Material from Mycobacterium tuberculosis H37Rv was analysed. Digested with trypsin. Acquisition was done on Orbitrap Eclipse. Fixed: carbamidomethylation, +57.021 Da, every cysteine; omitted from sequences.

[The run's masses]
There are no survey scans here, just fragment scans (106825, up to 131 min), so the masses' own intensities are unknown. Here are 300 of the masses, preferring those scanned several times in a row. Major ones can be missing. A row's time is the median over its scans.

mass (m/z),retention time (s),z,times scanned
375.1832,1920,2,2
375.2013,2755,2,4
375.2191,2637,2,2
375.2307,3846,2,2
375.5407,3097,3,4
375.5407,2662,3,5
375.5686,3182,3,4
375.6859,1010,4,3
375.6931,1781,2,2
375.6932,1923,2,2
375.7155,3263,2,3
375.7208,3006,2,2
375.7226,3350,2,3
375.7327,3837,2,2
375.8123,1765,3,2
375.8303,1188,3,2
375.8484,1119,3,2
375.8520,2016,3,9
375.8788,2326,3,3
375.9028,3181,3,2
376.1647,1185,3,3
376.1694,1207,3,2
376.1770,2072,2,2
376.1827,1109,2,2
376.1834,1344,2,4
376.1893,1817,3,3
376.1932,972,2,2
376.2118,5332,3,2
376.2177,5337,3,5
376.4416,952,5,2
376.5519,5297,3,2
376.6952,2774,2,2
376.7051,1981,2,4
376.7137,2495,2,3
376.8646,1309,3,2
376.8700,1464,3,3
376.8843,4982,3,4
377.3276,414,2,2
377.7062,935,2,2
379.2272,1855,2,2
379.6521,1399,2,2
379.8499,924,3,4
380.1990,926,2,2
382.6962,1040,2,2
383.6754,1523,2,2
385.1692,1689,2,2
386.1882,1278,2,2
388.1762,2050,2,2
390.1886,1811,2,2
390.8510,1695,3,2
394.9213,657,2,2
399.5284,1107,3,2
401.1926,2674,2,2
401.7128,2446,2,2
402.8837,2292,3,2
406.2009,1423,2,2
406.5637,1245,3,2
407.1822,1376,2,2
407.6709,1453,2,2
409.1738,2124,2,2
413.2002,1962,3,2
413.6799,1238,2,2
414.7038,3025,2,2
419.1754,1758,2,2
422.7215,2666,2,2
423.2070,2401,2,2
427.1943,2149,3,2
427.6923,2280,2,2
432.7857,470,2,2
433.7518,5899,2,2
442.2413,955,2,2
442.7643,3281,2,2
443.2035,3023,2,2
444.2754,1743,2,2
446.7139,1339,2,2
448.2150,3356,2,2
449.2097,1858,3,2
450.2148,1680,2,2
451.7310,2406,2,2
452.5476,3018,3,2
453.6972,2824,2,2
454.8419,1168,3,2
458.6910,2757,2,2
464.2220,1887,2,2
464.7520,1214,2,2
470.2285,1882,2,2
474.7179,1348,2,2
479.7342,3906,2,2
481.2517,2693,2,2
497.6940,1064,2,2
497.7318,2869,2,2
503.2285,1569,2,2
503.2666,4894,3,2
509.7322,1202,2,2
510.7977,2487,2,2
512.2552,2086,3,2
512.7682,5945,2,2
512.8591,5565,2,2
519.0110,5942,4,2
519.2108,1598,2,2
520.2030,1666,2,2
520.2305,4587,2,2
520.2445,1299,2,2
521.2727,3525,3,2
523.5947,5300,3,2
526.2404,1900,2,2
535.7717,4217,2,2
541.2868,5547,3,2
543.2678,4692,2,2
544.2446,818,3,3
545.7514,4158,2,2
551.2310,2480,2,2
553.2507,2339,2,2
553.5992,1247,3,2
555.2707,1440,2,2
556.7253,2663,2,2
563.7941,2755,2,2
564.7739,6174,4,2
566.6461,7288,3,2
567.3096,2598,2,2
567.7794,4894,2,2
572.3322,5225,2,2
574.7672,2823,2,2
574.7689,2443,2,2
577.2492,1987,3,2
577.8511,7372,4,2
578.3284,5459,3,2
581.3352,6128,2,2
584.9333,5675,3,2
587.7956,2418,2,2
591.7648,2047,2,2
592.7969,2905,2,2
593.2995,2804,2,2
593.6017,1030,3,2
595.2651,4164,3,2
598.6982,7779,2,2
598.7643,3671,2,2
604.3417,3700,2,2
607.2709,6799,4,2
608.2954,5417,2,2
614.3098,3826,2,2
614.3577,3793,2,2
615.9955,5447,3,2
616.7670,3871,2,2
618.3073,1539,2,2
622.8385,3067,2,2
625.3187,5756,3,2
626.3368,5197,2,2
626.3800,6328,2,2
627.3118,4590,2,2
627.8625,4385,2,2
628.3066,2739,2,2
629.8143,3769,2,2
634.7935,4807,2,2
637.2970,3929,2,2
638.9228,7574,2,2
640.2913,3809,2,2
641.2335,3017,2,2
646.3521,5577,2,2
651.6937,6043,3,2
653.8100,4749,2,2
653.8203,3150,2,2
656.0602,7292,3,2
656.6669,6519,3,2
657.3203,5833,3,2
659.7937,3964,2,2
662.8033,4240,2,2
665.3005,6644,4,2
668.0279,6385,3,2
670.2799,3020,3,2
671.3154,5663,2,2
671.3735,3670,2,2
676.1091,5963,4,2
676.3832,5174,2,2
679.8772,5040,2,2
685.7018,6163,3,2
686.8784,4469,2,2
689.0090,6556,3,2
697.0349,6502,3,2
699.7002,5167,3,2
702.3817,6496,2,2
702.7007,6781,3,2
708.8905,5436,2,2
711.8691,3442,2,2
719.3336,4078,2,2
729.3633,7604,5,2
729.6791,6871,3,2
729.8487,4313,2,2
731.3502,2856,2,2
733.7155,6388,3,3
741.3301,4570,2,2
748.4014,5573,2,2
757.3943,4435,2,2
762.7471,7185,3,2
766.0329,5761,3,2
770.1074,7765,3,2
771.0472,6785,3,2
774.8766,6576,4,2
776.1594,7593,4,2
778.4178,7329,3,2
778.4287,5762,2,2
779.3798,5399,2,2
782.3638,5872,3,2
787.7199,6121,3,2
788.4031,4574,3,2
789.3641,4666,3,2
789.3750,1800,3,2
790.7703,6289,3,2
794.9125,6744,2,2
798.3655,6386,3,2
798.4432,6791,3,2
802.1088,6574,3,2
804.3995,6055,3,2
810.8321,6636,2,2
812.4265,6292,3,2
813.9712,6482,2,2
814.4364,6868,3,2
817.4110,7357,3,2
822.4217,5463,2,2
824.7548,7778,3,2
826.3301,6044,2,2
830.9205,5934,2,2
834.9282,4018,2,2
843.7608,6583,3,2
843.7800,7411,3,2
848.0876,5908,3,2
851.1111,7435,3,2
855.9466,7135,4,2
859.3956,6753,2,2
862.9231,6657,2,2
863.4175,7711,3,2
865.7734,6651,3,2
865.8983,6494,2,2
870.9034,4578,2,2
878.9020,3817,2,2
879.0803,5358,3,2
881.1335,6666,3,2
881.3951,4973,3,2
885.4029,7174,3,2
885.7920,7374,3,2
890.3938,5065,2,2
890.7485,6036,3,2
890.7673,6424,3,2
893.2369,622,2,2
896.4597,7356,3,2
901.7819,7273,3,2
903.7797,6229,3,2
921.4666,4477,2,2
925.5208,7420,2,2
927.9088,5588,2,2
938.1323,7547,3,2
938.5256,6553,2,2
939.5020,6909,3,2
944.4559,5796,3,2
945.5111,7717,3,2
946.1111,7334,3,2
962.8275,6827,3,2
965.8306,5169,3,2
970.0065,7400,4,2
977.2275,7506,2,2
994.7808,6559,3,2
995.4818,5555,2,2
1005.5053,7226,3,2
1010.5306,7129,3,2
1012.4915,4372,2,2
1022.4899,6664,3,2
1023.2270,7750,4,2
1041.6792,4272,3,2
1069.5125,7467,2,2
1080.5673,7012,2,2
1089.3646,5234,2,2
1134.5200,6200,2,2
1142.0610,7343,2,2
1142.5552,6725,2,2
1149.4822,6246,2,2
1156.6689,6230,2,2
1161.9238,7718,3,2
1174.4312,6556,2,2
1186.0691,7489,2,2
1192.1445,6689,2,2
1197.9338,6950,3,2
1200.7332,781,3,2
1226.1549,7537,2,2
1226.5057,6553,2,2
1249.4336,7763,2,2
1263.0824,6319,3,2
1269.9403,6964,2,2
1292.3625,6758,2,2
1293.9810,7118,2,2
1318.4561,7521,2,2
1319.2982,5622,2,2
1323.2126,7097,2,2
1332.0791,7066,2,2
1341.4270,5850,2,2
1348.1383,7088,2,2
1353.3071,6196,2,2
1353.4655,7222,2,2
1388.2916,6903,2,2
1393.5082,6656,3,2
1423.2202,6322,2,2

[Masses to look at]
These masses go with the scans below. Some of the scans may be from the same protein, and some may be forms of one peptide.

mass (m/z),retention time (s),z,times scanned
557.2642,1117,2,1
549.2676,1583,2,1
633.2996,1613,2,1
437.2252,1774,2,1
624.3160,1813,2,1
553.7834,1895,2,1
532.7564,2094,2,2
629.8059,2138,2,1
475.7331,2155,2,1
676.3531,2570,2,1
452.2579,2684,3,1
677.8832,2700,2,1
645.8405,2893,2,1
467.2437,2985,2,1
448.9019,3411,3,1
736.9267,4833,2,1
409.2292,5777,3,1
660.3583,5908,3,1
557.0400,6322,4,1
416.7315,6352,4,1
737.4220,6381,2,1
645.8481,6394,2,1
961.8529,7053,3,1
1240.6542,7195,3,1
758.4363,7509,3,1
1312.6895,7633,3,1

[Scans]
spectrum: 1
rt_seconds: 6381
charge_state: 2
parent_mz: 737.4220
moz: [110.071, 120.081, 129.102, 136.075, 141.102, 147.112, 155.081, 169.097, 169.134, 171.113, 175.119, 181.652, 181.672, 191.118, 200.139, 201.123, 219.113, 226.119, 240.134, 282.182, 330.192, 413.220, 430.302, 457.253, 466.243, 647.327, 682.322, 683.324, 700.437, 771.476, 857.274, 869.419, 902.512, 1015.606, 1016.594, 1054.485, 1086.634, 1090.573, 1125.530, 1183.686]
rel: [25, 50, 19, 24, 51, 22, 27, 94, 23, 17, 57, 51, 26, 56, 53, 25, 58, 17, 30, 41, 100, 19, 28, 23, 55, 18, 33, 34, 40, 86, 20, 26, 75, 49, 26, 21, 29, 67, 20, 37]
Ranking: no reliable match

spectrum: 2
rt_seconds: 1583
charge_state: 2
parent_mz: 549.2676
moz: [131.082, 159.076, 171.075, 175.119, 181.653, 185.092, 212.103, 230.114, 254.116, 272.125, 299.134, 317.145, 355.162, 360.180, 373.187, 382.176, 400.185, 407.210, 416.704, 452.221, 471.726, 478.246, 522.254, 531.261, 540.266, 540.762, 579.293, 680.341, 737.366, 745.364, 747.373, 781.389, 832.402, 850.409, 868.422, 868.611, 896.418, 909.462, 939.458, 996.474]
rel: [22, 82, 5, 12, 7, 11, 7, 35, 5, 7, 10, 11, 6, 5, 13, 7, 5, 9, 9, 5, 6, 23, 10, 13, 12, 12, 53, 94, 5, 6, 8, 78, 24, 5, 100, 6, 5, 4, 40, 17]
Ranking:
  TGASTTTATMR | almost certain
Peak labels: 131.08 (a(2)) | 159.08 (b(2)) | 175.12 (y(1)) | 212.10 (b(3)-H2O) | 230.11 (b(3)) | 299.13 (b(4)-H2O) | 317.15 (b(4)) | 400.19 (b(5)-H2O) | 407.21 (y(3)) | 478.25 (y(4)) | 540.27 (precursor-H2O^2+) | 579.29 (y(5)) | 680.34 (y(6)) | 781.39 (y(7)) | 850.41 (y(8)-H2O) | 868.42 (y(8)) | 939.46 (y(9)) | 996.47 (y(10))

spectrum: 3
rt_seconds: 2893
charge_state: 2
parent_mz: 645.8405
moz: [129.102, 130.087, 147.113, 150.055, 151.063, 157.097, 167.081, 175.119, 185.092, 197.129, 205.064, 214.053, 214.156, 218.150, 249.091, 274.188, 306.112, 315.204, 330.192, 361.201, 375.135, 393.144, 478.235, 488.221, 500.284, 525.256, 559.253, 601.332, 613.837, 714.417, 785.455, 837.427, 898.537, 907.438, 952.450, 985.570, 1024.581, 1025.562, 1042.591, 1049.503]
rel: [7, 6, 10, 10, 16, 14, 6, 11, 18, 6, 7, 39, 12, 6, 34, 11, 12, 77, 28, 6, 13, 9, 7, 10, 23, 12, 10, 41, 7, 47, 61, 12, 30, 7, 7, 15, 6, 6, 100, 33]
Ranking:
  TM(ox)GSLALTGQPAK | almost certain
Peak labels: 129.10 (y(1)-H2O) | 130.09 (y(1)-NH3) | 147.11 (y(1)) | 185.09 (b(2)-CH4SO) | 205.06 (internal-M(ox)G) | 218.15 (y(2)) | 249.09 (b(2)) | 306.11 (b(3)) | 315.20 (y(3)) | 375.14 (b(4)-H2O) | 393.14 (b(4)) | 488.22 (b(5)-H2O) | 500.28 (y(5)) | 559.25 (b(6)-H2O) | 601.33 (y(6)) | 613.84 (precursor-CH4SO^2+) | 714.42 (y(7)) | 785.46 (y(8)) | 898.54 (y(9)) | 985.57 (y(10)) | 1024.58 (y(11)-H2O) | 1025.56 (y(11)-NH3) | 1042.59 (y(11))

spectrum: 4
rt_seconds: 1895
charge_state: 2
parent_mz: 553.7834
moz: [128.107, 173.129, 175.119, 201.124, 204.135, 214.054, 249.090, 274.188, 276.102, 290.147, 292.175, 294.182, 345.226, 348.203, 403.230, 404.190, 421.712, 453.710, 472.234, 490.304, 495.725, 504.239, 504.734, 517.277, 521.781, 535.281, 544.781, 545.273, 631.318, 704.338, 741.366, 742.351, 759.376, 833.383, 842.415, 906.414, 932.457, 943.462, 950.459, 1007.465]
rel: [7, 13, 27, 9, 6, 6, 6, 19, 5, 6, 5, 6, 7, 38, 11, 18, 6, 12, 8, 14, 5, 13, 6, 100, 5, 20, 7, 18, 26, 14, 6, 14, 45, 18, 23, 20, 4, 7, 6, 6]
Ranking:
  RAYTPDEVR | almost certain
Peak labels: 175.12 (y(1)) | 274.19 (y(2)) | 403.23 (y(3)) | 544.78 (precursor-H2O^2+) | 545.27 (precursor-NH3^2+) | 704.34 (b(6)) | 833.38 (b(7)) | 932.46 (b(8)) | 950.46 (y(8))
Likely co-fragmented peptide: VTM(ox)QNLNDR [z=2] - 201.12 (b(2)) | 290.15 (y(2)) | 404.19 (y(3)) | 517.28 (y(4)) | 631.32 (y(5)) | 759.38 (y(6)) | 906.41 (y(7)) | 1007.47 (y(8))

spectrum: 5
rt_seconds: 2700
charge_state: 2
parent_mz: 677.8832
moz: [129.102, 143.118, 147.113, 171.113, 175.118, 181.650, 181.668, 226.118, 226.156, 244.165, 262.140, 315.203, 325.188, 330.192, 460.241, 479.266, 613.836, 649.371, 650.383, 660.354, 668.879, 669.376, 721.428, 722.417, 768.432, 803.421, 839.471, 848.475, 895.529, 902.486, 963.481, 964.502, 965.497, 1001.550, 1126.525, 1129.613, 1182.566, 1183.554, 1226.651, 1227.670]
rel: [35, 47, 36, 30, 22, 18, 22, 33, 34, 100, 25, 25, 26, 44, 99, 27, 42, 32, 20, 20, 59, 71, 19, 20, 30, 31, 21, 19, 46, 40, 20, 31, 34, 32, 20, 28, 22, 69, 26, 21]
Ranking:
  KPQVVTIEPTDK | almost certain
Peak labels: 129.10 (y(1)-H2O) | 147.11 (y(1)) | 226.12 (internal-PQ) | 226.16 (b(2)) | 262.14 (y(2)) | 325.19 (internal-PQV) | 460.24 (y(4)) | 613.84 (y(11)^2+) | 668.88 (precursor-H2O^2+) | 669.38 (precursor-NH3^2+) | 803.42 (y(7)) | 895.53 (b(8)) | 902.49 (y(8)) | 1001.55 (y(9)) | 1129.61 (y(10)) | 1226.65 (y(11))

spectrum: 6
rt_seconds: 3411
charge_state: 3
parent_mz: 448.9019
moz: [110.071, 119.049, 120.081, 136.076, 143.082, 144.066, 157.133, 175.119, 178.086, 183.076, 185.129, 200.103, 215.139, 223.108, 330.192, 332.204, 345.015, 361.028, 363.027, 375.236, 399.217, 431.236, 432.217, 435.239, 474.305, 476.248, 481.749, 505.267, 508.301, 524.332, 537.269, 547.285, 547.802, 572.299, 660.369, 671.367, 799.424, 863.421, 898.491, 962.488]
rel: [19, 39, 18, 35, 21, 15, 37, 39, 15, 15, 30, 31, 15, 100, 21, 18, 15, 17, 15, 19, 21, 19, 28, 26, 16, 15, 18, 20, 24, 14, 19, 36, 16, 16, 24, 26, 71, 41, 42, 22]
Ranking:
  SYPSIHIAGTNGK | highly likely
Peak labels: 110.07 (H immonium) | 136.08 (Y immonium) | 223.11 (a(2)) | 399.22 (y(8)^2+) | 435.24 (internal-PSIH) | 476.25 (y(5)) | 547.29 (y(6)) | 547.80 (y(11)^2+) | 660.37 (y(7))

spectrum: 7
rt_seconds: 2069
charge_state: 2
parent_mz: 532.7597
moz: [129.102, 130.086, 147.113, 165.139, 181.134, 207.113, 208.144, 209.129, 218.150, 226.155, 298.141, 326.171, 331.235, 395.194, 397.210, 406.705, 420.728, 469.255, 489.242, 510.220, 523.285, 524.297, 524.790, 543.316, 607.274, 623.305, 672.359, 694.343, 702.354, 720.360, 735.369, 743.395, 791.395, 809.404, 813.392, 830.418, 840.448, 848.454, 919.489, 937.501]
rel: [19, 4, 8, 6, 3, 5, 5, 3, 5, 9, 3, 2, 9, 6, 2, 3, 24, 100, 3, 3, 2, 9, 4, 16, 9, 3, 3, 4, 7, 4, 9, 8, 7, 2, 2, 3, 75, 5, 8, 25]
Ranking:
  SFQGGVGEGAR | highly likely
Peak labels: 207.11 (a(2)) | 406.71 (y(9)-H2O^2+) | 489.24 (y(5)) | 702.35 (y(8)) | 813.39 (y(9)-NH3) | 830.42 (y(9))
Likely co-fragmented peptide: KPPAEPDLAK [z=2] - 147.11 (y(1)) | 218.15 (y(2)) | 226.16 (b(2)) | 331.24 (y(3)) | 523.29 (b(5)) | 543.32 (y(5)) | 672.36 (y(6)) | 735.37 (b(7)) | 743.40 (y(7)) | 840.45 (y(8)) | 848.45 (b(8)) | 919.49 (b(9)) | 937.50 (y(9))

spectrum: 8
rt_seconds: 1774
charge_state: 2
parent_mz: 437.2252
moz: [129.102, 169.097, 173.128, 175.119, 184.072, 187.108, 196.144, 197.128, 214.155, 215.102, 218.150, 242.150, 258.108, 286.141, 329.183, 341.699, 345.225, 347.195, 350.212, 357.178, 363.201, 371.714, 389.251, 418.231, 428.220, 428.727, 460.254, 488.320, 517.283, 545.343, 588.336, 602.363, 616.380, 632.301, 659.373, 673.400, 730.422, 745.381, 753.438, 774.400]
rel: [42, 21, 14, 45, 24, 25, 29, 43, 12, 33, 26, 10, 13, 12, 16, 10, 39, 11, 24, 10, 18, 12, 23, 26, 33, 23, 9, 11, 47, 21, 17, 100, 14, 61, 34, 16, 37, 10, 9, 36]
Ranking:
  QLDGDAVR | almost certain
Peak labels: 175.12 (y(1)) | 214.16 (a(2)) | 242.15 (b(2)) | 329.18 (a(3)) | 345.23 (y(3)) | 357.18 (b(3)) | 428.22 (precursor-H2O^2+) | 460.25 (y(4)) | 632.30 (y(6)) | 745.38 (y(7))
Likely co-fragmented peptide: VDAAVAEAK [z=2] - 215.10 (b(2)) | 218.15 (y(2)) | 286.14 (b(3)) | 347.20 (y(3)) | 418.23 (y(4)) | 588.34 (y(6)) | 659.37 (y(7)) | 774.40 (y(8))

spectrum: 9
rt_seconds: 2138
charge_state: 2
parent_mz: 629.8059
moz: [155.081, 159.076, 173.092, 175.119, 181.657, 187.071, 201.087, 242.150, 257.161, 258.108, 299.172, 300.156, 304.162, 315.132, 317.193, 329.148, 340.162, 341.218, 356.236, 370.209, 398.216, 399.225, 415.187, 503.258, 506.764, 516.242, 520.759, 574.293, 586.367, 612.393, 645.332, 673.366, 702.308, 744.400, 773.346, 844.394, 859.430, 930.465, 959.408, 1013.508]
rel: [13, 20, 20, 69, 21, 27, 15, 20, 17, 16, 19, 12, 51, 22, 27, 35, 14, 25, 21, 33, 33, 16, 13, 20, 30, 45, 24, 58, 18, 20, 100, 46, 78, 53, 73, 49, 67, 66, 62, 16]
Ranking:
  AEQADVAAADAAR | almost certain
Peak labels: 173.09 (a(2)) | 175.12 (y(1)) | 201.09 (b(2)) | 242.15 (internal-VAA) | 258.11 (internal-EQ) | 315.13 (internal-QAD) | 317.19 (y(3)) | 329.15 (b(3)) | 503.26 (y(5)) | 520.76 (y(11)-H2O^2+) | 574.29 (y(6)) | 645.33 (y(7)) | 744.40 (y(8)) | 859.43 (y(9)) | 930.47 (y(10))
Likely co-fragmented peptide: GEIDAAGEPDER [z=2] - 187.07 (b(2)) | 300.16 (b(3)) | 304.16 (y(2)) | 516.24 (y(4)) | 702.31 (y(6)) | 773.35 (y(7)) | 959.41 (y(9))

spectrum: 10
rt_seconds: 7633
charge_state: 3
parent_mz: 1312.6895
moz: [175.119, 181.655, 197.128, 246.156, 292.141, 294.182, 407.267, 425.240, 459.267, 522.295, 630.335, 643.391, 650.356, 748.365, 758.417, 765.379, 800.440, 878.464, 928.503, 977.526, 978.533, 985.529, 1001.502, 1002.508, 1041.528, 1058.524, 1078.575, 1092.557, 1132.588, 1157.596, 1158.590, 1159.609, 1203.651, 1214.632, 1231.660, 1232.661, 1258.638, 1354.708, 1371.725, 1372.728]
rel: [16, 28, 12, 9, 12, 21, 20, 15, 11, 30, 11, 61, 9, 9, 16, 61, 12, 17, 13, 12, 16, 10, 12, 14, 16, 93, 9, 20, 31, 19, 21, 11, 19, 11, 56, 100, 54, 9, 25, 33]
Ranking:
  GPHPIQGIGAGFVPPVLDQDLVDEIITVGNEDALNVAR | highly likely
Peak labels: 175.12 (y(1)) | 197.13 (internal-VP) | 246.16 (y(2)) | 292.14 (b(3)) | 294.18 (internal-VPP) | 407.27 (internal-PPVL) | 425.24 (internal-PVLD) | 459.27 (y(4)) | 522.30 (internal-PPVLD) | 630.34 (b(6)) | 643.39 (y(6)) | 650.36 (internal-PPVLDQ) | 758.42 (y(7)) | 800.44 (b(8)) | 928.50 (b(10)) | 985.53 (b(11)) | 1001.50 (y(9)) | 1002.51 (y(9) iso1) | 1058.52 (y(10)) | 1092.56 (y(20)^2+) | 1132.59 (b(12)) | 1157.60 (y(11)) | 1158.59 (y(11) iso1) | 1214.63 (b(13)-NH3) | 1231.66 (b(13)) | 1258.64 (y(12)) | 1354.71 (y(13)-NH3) | 1371.73 (y(13)) | 1372.73 (y(13) iso1)

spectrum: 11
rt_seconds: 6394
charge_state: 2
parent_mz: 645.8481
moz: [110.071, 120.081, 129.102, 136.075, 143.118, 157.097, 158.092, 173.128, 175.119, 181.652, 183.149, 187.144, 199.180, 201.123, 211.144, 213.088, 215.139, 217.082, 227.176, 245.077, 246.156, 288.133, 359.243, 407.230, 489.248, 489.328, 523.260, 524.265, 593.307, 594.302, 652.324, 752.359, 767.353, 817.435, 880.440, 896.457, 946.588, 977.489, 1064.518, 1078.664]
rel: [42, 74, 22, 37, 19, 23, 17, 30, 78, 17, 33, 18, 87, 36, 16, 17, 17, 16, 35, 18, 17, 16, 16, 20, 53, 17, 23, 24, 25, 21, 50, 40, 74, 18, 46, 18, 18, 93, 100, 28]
Ranking:
  LLSPLDQMFAR | almost certain
Peak labels: 120.08 (F immonium) | 158.09 (y(1)-NH3) | 173.13 (internal-LS-CO) | 175.12 (y(1)) | 183.15 (internal-PL-CO) | 199.18 (a(2)) | 201.12 (internal-LS) | 211.14 (internal-PL) | 227.18 (b(2)) | 246.16 (y(2)) | 489.25 (y(8)^2+) | 524.27 (y(4)) | 652.32 (y(5)) | 767.35 (y(6)) | 880.44 (y(7)) | 977.49 (y(8)) | 1064.52 (y(9))

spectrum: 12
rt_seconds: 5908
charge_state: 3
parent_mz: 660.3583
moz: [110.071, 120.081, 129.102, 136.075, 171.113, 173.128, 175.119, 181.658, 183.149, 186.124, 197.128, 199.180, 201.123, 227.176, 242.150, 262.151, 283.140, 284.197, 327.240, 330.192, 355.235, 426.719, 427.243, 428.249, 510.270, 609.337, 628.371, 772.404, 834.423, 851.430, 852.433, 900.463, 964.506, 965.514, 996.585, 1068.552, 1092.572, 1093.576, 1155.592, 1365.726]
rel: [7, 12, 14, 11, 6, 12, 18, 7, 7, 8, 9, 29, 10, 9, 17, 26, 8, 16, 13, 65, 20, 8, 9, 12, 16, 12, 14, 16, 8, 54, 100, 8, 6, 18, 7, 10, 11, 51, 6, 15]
Ranking:
  ISIDGKPISPAQYVATYR | almost certain
Peak labels: 136.08 (Y immonium) | 173.13 (a(2)) | 175.12 (y(1)) | 201.12 (b(2)) | 510.27 (y(4)) | 609.34 (y(5)) | 772.40 (y(6)) | 900.46 (y(7)) | 1068.55 (y(9)) | 1155.59 (y(10)) | 1365.73 (y(12))
Likely co-fragmented peptide: LLGALPTLYDSR [z=2] - 227.18 (b(2)) | 262.15 (y(2)) | 284.20 (b(3)) | 355.24 (b(4)) | 851.43 (y(7)) | 1092.57 (y(10))

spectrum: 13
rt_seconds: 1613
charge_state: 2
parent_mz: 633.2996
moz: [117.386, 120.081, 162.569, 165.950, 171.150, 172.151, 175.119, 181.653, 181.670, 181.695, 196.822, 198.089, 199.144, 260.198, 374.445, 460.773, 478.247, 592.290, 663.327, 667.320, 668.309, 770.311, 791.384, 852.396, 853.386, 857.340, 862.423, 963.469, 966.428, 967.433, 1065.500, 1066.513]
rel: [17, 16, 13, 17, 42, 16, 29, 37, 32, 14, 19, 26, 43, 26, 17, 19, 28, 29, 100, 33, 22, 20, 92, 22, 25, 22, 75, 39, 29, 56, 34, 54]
Ranking:
  ASGSTAQANAMTR | almost certain
Peak labels: 175.12 (y(1)) | 198.09 (b(3)-H2O) | 478.25 (y(4)) | 592.29 (y(5)) | 663.33 (y(6)) | 791.38 (y(7)) | 862.42 (y(8)) | 963.47 (y(9))

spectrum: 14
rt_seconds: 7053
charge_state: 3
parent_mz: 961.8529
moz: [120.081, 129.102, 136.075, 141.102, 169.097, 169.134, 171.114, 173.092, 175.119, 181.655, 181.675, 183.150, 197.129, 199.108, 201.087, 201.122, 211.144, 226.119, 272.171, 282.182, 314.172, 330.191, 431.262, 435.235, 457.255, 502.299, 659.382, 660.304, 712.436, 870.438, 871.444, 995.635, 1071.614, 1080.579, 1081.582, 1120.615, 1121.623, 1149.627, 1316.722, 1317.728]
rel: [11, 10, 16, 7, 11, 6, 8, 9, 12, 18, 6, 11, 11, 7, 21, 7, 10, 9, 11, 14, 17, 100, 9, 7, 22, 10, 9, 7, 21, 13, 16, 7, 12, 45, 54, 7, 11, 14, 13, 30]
Ranking:
  AELLAM(ox)SPNALQHYSVFGLLPIAVGQK | highly likely
Peak labels: 120.08 (F immonium) | 129.10 (y(1)-H2O) | 136.08 (Y immonium) | 173.09 (a(2)) | 201.09 (b(2)) | 282.18 (internal-PIA) | 314.17 (b(3)) | 431.26 (y(4)) | 502.30 (y(5)) | 712.44 (y(7)) | 995.64 (y(10))

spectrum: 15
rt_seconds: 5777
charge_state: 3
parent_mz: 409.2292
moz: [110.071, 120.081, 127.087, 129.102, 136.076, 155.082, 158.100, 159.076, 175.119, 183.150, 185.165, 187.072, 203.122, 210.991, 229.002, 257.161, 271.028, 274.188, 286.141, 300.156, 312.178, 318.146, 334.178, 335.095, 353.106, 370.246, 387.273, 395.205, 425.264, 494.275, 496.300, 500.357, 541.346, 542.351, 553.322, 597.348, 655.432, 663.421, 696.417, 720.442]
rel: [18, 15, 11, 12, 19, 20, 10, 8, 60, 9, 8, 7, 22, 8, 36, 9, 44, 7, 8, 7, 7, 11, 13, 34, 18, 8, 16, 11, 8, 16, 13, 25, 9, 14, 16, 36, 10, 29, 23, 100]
Ranking:
  MVDALVTALHR | almost certain
Peak labels: 110.07 (H immonium) | 175.12 (y(1)) | 203.12 (a(2)) | 286.14 (internal-VDA) | 300.16 (internal-DAL) | 312.18 (y(2)) | 318.15 (a(3)) | 425.26 (y(3)) | 496.30 (y(4)) | 597.35 (y(5)) | 696.42 (y(6))

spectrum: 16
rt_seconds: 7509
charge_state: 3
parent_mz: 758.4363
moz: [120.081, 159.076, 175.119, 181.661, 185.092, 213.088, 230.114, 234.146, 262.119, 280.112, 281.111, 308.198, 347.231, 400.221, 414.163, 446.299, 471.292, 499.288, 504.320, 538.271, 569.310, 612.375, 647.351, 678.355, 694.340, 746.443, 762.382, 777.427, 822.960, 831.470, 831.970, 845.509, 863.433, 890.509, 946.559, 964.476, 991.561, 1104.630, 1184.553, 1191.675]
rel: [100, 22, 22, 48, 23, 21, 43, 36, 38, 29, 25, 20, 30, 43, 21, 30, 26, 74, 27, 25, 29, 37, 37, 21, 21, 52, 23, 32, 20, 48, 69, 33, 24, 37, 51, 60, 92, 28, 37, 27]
Ranking:
  TGALGVIPPLFNFTVSNVVLSK | almost certain
Peak labels: 120.08 (F immonium) | 159.08 (b(2)) | 230.11 (b(3)) | 234.15 (y(2)) | 262.12 (internal-FN) | 308.20 (internal-IPP) | 347.23 (y(3)) | 400.22 (b(5)) | 446.30 (y(4)) | 471.29 (a(6)) | 499.29 (b(6)) | 569.31 (internal-PPLFN) | 612.38 (b(7)) | 746.44 (y(7)) | 822.96 (y(15)-NH3^2+) | 831.47 (y(15)^2+) | 831.97 (y(15)^2+ iso1) | 845.51 (y(8)) | 946.56 (y(9))

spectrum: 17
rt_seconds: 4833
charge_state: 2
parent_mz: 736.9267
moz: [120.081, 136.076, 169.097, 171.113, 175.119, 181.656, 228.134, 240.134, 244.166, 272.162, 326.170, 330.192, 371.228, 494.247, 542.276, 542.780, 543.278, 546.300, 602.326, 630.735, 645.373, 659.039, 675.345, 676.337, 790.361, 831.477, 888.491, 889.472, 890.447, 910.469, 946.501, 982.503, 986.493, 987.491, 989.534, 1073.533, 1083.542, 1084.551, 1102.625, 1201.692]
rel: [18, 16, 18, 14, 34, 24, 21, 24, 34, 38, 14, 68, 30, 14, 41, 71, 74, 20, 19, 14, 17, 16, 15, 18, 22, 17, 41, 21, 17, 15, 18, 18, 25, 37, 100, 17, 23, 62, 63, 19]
Ranking:
  TGIVITGSVVTAGAAR | almost certain
Peak labels: 175.12 (y(1)) | 244.17 (a(3)) | 272.16 (b(3)) | 371.23 (b(4)) | 546.30 (y(6)) | 645.37 (y(7)) | 831.48 (y(9)) | 888.49 (y(10)) | 989.53 (y(11)) | 1102.63 (y(12)) | 1201.69 (y(13))

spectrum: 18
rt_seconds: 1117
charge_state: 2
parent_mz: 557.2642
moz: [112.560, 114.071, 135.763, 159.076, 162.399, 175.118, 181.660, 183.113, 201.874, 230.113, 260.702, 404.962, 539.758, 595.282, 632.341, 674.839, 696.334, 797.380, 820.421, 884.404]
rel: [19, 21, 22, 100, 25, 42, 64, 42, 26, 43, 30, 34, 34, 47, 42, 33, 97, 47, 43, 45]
Compared with scan 2, the neutral mass is about 15.99 Da heavier. Recurring here: scan 2's b(2), b(3) and y(1). Moved by the same mass: that scan's y(5) to 595.28, y(6) to 696.33, y(7) to 797.38, y(8) to 884.40.
Ranking:
  TGASTTTATM(ox)R | almost certain
Peak labels: 159.08 (b(2)) | 175.12 (y(1)) | 230.11 (b(3)) | 595.28 (y(5)) | 696.33 (y(6)) | 797.38 (y(7)) | 884.40 (y(8))

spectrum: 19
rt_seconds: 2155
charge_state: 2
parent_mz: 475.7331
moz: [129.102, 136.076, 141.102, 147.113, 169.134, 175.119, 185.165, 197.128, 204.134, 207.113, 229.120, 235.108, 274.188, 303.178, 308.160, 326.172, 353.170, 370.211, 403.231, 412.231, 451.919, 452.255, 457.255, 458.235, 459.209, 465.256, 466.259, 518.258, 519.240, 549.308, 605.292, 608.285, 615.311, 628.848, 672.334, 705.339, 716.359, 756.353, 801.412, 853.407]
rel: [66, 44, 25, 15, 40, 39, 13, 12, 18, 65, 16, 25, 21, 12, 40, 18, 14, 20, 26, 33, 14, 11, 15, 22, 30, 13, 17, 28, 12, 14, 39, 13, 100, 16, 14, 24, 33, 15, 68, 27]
Compared with scan 4, this peptide measures about 156.10 Da lighter. Recurring here: that scan's y(1), y(2) and y(3).
Ranking:
  AYTPDEVR | almost certain
Peak labels: 136.08 (Y immonium) | 175.12 (y(1)) | 207.11 (a(2)) | 235.11 (b(2)) | 274.19 (y(2)) | 308.16 (y(5)^2+) | 403.23 (y(3)) | 518.26 (y(4)) | 615.31 (y(5)) | 716.36 (y(6))

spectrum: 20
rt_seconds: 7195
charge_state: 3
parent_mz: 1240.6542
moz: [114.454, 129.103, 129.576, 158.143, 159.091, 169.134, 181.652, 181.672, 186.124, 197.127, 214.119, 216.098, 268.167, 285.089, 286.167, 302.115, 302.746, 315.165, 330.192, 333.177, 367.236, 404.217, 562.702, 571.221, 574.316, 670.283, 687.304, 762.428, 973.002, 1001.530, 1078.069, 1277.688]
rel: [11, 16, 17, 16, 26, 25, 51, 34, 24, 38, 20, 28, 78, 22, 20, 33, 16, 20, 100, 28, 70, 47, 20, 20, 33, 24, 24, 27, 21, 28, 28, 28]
Ranking:
  WDATNVINAPVAVITPISIDHVDYLGADIAGIAGEK via the M+1 peak | about even
Peak labels: 129.10 (y(1)-H2O) | 129.58 (y(2)-H2O^2+) | 159.09 (W immonium) | 268.17 (internal-APV) | 302.12 (b(2)) | 315.17 (y(3)-H2O) | 333.18 (y(3)) | 367.24 (internal-PVAV) | 404.22 (y(4)) | 571.22 (b(5)-NH3) | 574.32 (y(6)) | 670.28 (b(6)-NH3) | 687.30 (b(6)) | 1001.53 (y(11)) | 1277.69 (y(13))

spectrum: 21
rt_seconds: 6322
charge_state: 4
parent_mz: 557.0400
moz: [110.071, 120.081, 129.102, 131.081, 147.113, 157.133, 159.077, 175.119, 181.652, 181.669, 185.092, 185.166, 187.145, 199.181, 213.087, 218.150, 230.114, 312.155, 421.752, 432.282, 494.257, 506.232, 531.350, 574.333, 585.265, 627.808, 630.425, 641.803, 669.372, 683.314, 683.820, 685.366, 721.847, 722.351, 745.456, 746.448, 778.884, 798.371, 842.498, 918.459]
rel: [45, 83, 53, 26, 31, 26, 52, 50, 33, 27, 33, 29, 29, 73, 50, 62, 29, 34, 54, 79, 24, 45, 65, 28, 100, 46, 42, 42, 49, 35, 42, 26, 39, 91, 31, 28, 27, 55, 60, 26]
Ranking:
  TGAFFAHQHDGITPDVVTLAK | almost certain
Peak labels: 110.07 (H immonium) | 120.08 (F immonium) | 129.10 (y(1)-H2O) | 131.08 (a(2)) | 147.11 (y(1)) | 159.08 (b(2)) | 185.09 (internal-PD-CO) | 213.09 (internal-PD) | 218.15 (y(2)) | 230.11 (b(3)) | 312.16 (internal-PDV) | 421.75 (y(8)^2+) | 432.28 (y(4)) | 531.35 (y(5)) | 585.27 (b(11)^2+) | 630.43 (y(6)) | 641.80 (b(12)^2+) | 798.37 (b(15)^2+) | 842.50 (y(8))

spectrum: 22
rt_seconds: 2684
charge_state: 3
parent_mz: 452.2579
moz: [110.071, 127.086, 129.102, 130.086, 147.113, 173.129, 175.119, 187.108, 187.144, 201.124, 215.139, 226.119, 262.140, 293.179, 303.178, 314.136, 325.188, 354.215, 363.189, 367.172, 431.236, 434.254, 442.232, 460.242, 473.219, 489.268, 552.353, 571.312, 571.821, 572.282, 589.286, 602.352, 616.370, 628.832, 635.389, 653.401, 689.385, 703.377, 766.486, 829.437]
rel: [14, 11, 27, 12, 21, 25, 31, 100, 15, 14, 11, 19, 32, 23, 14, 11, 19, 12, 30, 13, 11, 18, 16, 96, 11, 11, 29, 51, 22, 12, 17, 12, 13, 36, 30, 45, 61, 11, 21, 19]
The same neutral mass as scan 5, in a different charge state and at about the same time. Recurring here: scan 5's y(1), y(2) and y(4).
Ranking:
  KPQVVTIEPTDK | almost certain
Peak labels: 129.10 (y(1)-H2O) | 130.09 (y(1)-NH3) | 147.11 (y(1)) | 262.14 (y(2)) | 314.14 (internal-PTD) | 325.19 (internal-PQV) | 354.22 (b(3)) | 363.19 (y(3)) | 442.23 (y(4)-H2O) | 460.24 (y(4)) | 552.35 (b(5)) | 589.29 (y(5)) | 635.39 (b(6)-H2O) | 653.40 (b(6)) | 766.49 (b(7))

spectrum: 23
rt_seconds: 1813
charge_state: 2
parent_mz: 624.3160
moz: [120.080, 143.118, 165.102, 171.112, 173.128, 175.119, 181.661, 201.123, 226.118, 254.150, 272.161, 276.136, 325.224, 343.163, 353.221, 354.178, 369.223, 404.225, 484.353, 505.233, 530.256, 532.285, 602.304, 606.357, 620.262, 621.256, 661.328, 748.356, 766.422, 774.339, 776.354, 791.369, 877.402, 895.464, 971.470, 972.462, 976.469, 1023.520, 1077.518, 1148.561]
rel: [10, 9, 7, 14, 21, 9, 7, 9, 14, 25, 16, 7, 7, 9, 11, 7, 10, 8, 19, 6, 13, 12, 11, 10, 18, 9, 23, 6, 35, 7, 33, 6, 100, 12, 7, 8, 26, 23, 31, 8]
Ranking:
  VATVTDEQSAAR | almost certain
Peak labels: 143.12 (a(2)) | 171.11 (b(2)) | 173.13 (internal-TV-CO) | 175.12 (y(1)) | 201.12 (internal-TV) | 254.15 (b(3)-H2O) | 272.16 (b(3)) | 353.22 (b(4)-H2O) | 404.23 (y(4)) | 530.26 (y(10)-H2O^2+) | 532.29 (y(5)) | 661.33 (y(6)) | 776.35 (y(7)) | 877.40 (y(8)) | 976.47 (y(9)) | 1077.52 (y(10)) | 1148.56 (y(11))

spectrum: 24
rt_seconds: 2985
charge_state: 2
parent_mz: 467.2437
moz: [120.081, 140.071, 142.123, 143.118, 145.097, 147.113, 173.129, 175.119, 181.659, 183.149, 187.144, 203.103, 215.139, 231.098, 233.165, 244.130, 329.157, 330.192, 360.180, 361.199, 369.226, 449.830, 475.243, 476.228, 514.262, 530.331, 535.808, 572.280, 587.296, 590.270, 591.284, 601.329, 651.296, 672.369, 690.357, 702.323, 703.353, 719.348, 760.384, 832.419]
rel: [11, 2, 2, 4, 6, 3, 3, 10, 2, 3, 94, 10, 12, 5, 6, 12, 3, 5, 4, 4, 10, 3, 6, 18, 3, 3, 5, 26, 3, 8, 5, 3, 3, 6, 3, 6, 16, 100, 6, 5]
Ranking:
  TLFGRDPQ | highly likely
Peak labels: 120.08 (F immonium) | 187.14 (a(2)) | 215.14 (b(2)) | 244.13 (y(2)) | 329.16 (internal-GRD) | 360.18 (y(6)^2+) | 361.20 (internal-FGR) | 476.23 (internal-FGRD) | 572.28 (y(5)) | 690.36 (b(6)) | 702.32 (y(6)-NH3) | 719.35 (y(6))

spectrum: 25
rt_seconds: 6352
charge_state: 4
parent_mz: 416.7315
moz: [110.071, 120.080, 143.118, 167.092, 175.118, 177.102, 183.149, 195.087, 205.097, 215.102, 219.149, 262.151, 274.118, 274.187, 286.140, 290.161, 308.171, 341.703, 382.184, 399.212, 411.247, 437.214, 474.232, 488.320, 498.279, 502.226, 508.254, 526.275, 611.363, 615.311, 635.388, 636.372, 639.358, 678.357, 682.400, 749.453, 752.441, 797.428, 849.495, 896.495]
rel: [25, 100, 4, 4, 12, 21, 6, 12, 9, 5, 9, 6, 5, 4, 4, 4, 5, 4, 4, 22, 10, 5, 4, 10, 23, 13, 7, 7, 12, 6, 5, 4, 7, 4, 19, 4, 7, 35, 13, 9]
Ranking:
  HGIEALGHPLIDHVR | almost certain
Peak labels: 110.07 (H immonium) | 167.09 (a(2)) | 175.12 (y(1)) | 195.09 (b(2)) | 274.19 (y(2)) | 290.16 (b(3)-H2O) | 308.17 (b(3)) | 411.25 (y(3)) | 437.21 (b(4)) | 508.25 (b(5)) | 526.28 (y(4)) | 639.36 (y(5)) | 678.36 (b(7)) | 752.44 (y(6)) | 849.50 (y(7))
Likely co-fragmented peptide: FGFVDALVHSR [z=3] - 205.10 (b(2)) | 262.15 (y(2)) | 399.21 (y(3)) | 498.28 (y(4)) | 611.36 (y(5)) | 682.40 (y(6)) | 797.43 (y(7)) | 896.50 (y(8))

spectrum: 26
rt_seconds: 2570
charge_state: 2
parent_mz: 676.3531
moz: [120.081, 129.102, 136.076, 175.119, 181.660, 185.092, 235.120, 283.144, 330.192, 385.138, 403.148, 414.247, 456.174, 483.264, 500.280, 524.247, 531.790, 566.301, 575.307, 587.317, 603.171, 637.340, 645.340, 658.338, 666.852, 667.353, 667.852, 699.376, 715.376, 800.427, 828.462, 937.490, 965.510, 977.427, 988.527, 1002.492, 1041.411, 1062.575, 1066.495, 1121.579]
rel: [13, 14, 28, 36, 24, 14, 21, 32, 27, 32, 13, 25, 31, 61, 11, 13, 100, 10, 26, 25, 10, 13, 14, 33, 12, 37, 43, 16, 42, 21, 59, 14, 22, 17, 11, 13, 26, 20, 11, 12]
Ranking:
  TTSPHLQSPVER | almost certain
Peak labels: 175.12 (y(1)) | 185.09 (b(2)-H2O) | 235.12 (internal-PH) | 483.26 (y(8)^2+) | 500.28 (y(4)) | 524.25 (b(5)) | 531.79 (y(9)^2+) | 566.30 (y(10)-H2O^2+) | 575.31 (y(10)^2+) | 587.32 (y(5)) | 637.34 (b(6)) | 667.35 (precursor-H2O^2+) | 667.85 (precursor-H2O^2+ iso1) | 715.38 (y(6)) | 828.46 (y(7)) | 965.51 (y(8)) | 1062.58 (y(9))

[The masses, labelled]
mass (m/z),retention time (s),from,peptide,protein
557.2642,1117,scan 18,TGASTTTATM(ox)R,argD
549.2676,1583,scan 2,TGASTTTATMR,argD
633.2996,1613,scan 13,ASGSTAQANAMTR,pstS3
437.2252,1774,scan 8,QLDGDAVR,folC
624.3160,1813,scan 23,VATVTDEQSAAR,fadE34
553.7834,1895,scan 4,RAYTPDEVR,Uncharacterized protein (A0A0E8WJJ8)
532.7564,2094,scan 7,SFQGGVGEGAR,pstS3
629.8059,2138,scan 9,AEQADVAAADAAR,fadE34
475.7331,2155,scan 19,AYTPDEVR,Uncharacterized protein (A0A0E8WJJ8)
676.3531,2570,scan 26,TTSPHLQSPVER,folC
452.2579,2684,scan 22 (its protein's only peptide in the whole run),KPQVVTIEPTDK,Conserved protein (O07726) (rests on one peptide)
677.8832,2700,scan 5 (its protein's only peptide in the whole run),KPQVVTIEPTDK,Conserved protein (O07726) (rests on one peptide)
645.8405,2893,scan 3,TM(ox)GSLALTGQPAK,argD
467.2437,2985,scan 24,TLFGRDPQ,folC
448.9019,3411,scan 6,SYPSIHIAGTNGK,folC
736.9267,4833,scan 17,TGIVITGSVVTAGAAR,folC
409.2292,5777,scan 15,MVDALVTALHR,folC
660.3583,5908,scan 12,ISIDGKPISPAQYVATYR,folC
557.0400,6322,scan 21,TGAFFAHQHDGITPDVVTLAK,argD
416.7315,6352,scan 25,HGIEALGHPLIDHVR,argD
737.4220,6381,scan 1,unlabelled,-
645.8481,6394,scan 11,LLSPLDQMFAR,Rv2285
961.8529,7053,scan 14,AELLAM(ox)SPNALQHYSVFGLLPIAVGQK,Rv2285
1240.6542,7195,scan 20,WDATNVINAPVAVITPISIDHVDYLGADIAGIAGEK via the M+1 peak (uncertain),"folC, if the peptide is right"
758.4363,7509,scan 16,TGALGVIPPLFNFTVSNVVLSK,Rv2285
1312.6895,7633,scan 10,GPHPIQGIGAGFVPPVLDQDLVDEIITVGNEDALNVAR,cysK1

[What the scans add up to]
- Scans 2, 3, 18, 21 and 25: 4 peptides of Acetylornithine aminotransferase (argD, P9WPZ7). These scans cover residues 2-12, 143-155, 233-253 and 318-332 of its 400 residues.
- Scans 4 and 19: 2 peptides of Uncharacterized protein (A4S10_01192, A0A0E8WJJ8). These scans cover residues 31-39 of its 69 residues.
- Scans 6, 8, 12, 15, 17, 24 and 26: 7 peptides of Dihydrofolate synthase/folylpolyglutamate synthase (folC, I6Y0R5). These scans cover residues 63-75, 81-91, 96-125, 320-327 and 464-487 of its 487 residues. Scan 20 may belong here too.
- Scans 7 and 13: 2 peptides of Phosphate-binding protein PstS 3 (pstS3, P9WGT7). These scans cover residues 53-65 and 216-226 of its 370 residues.
- Scans 9 and 23: 2 peptides of Acyl-CoA dehydrogenase FadE34 (fadE34, P96855). These scans cover residues 2-13 and 260-272 of its 711 residues.
- Scans 11, 14 and 16: 3 peptides of Putative diacyglycerol O-acyltransferase Rv2285 (Rv2285, P9WKB5). These scans cover residues 3-13 and 327-375 of its 445 residues.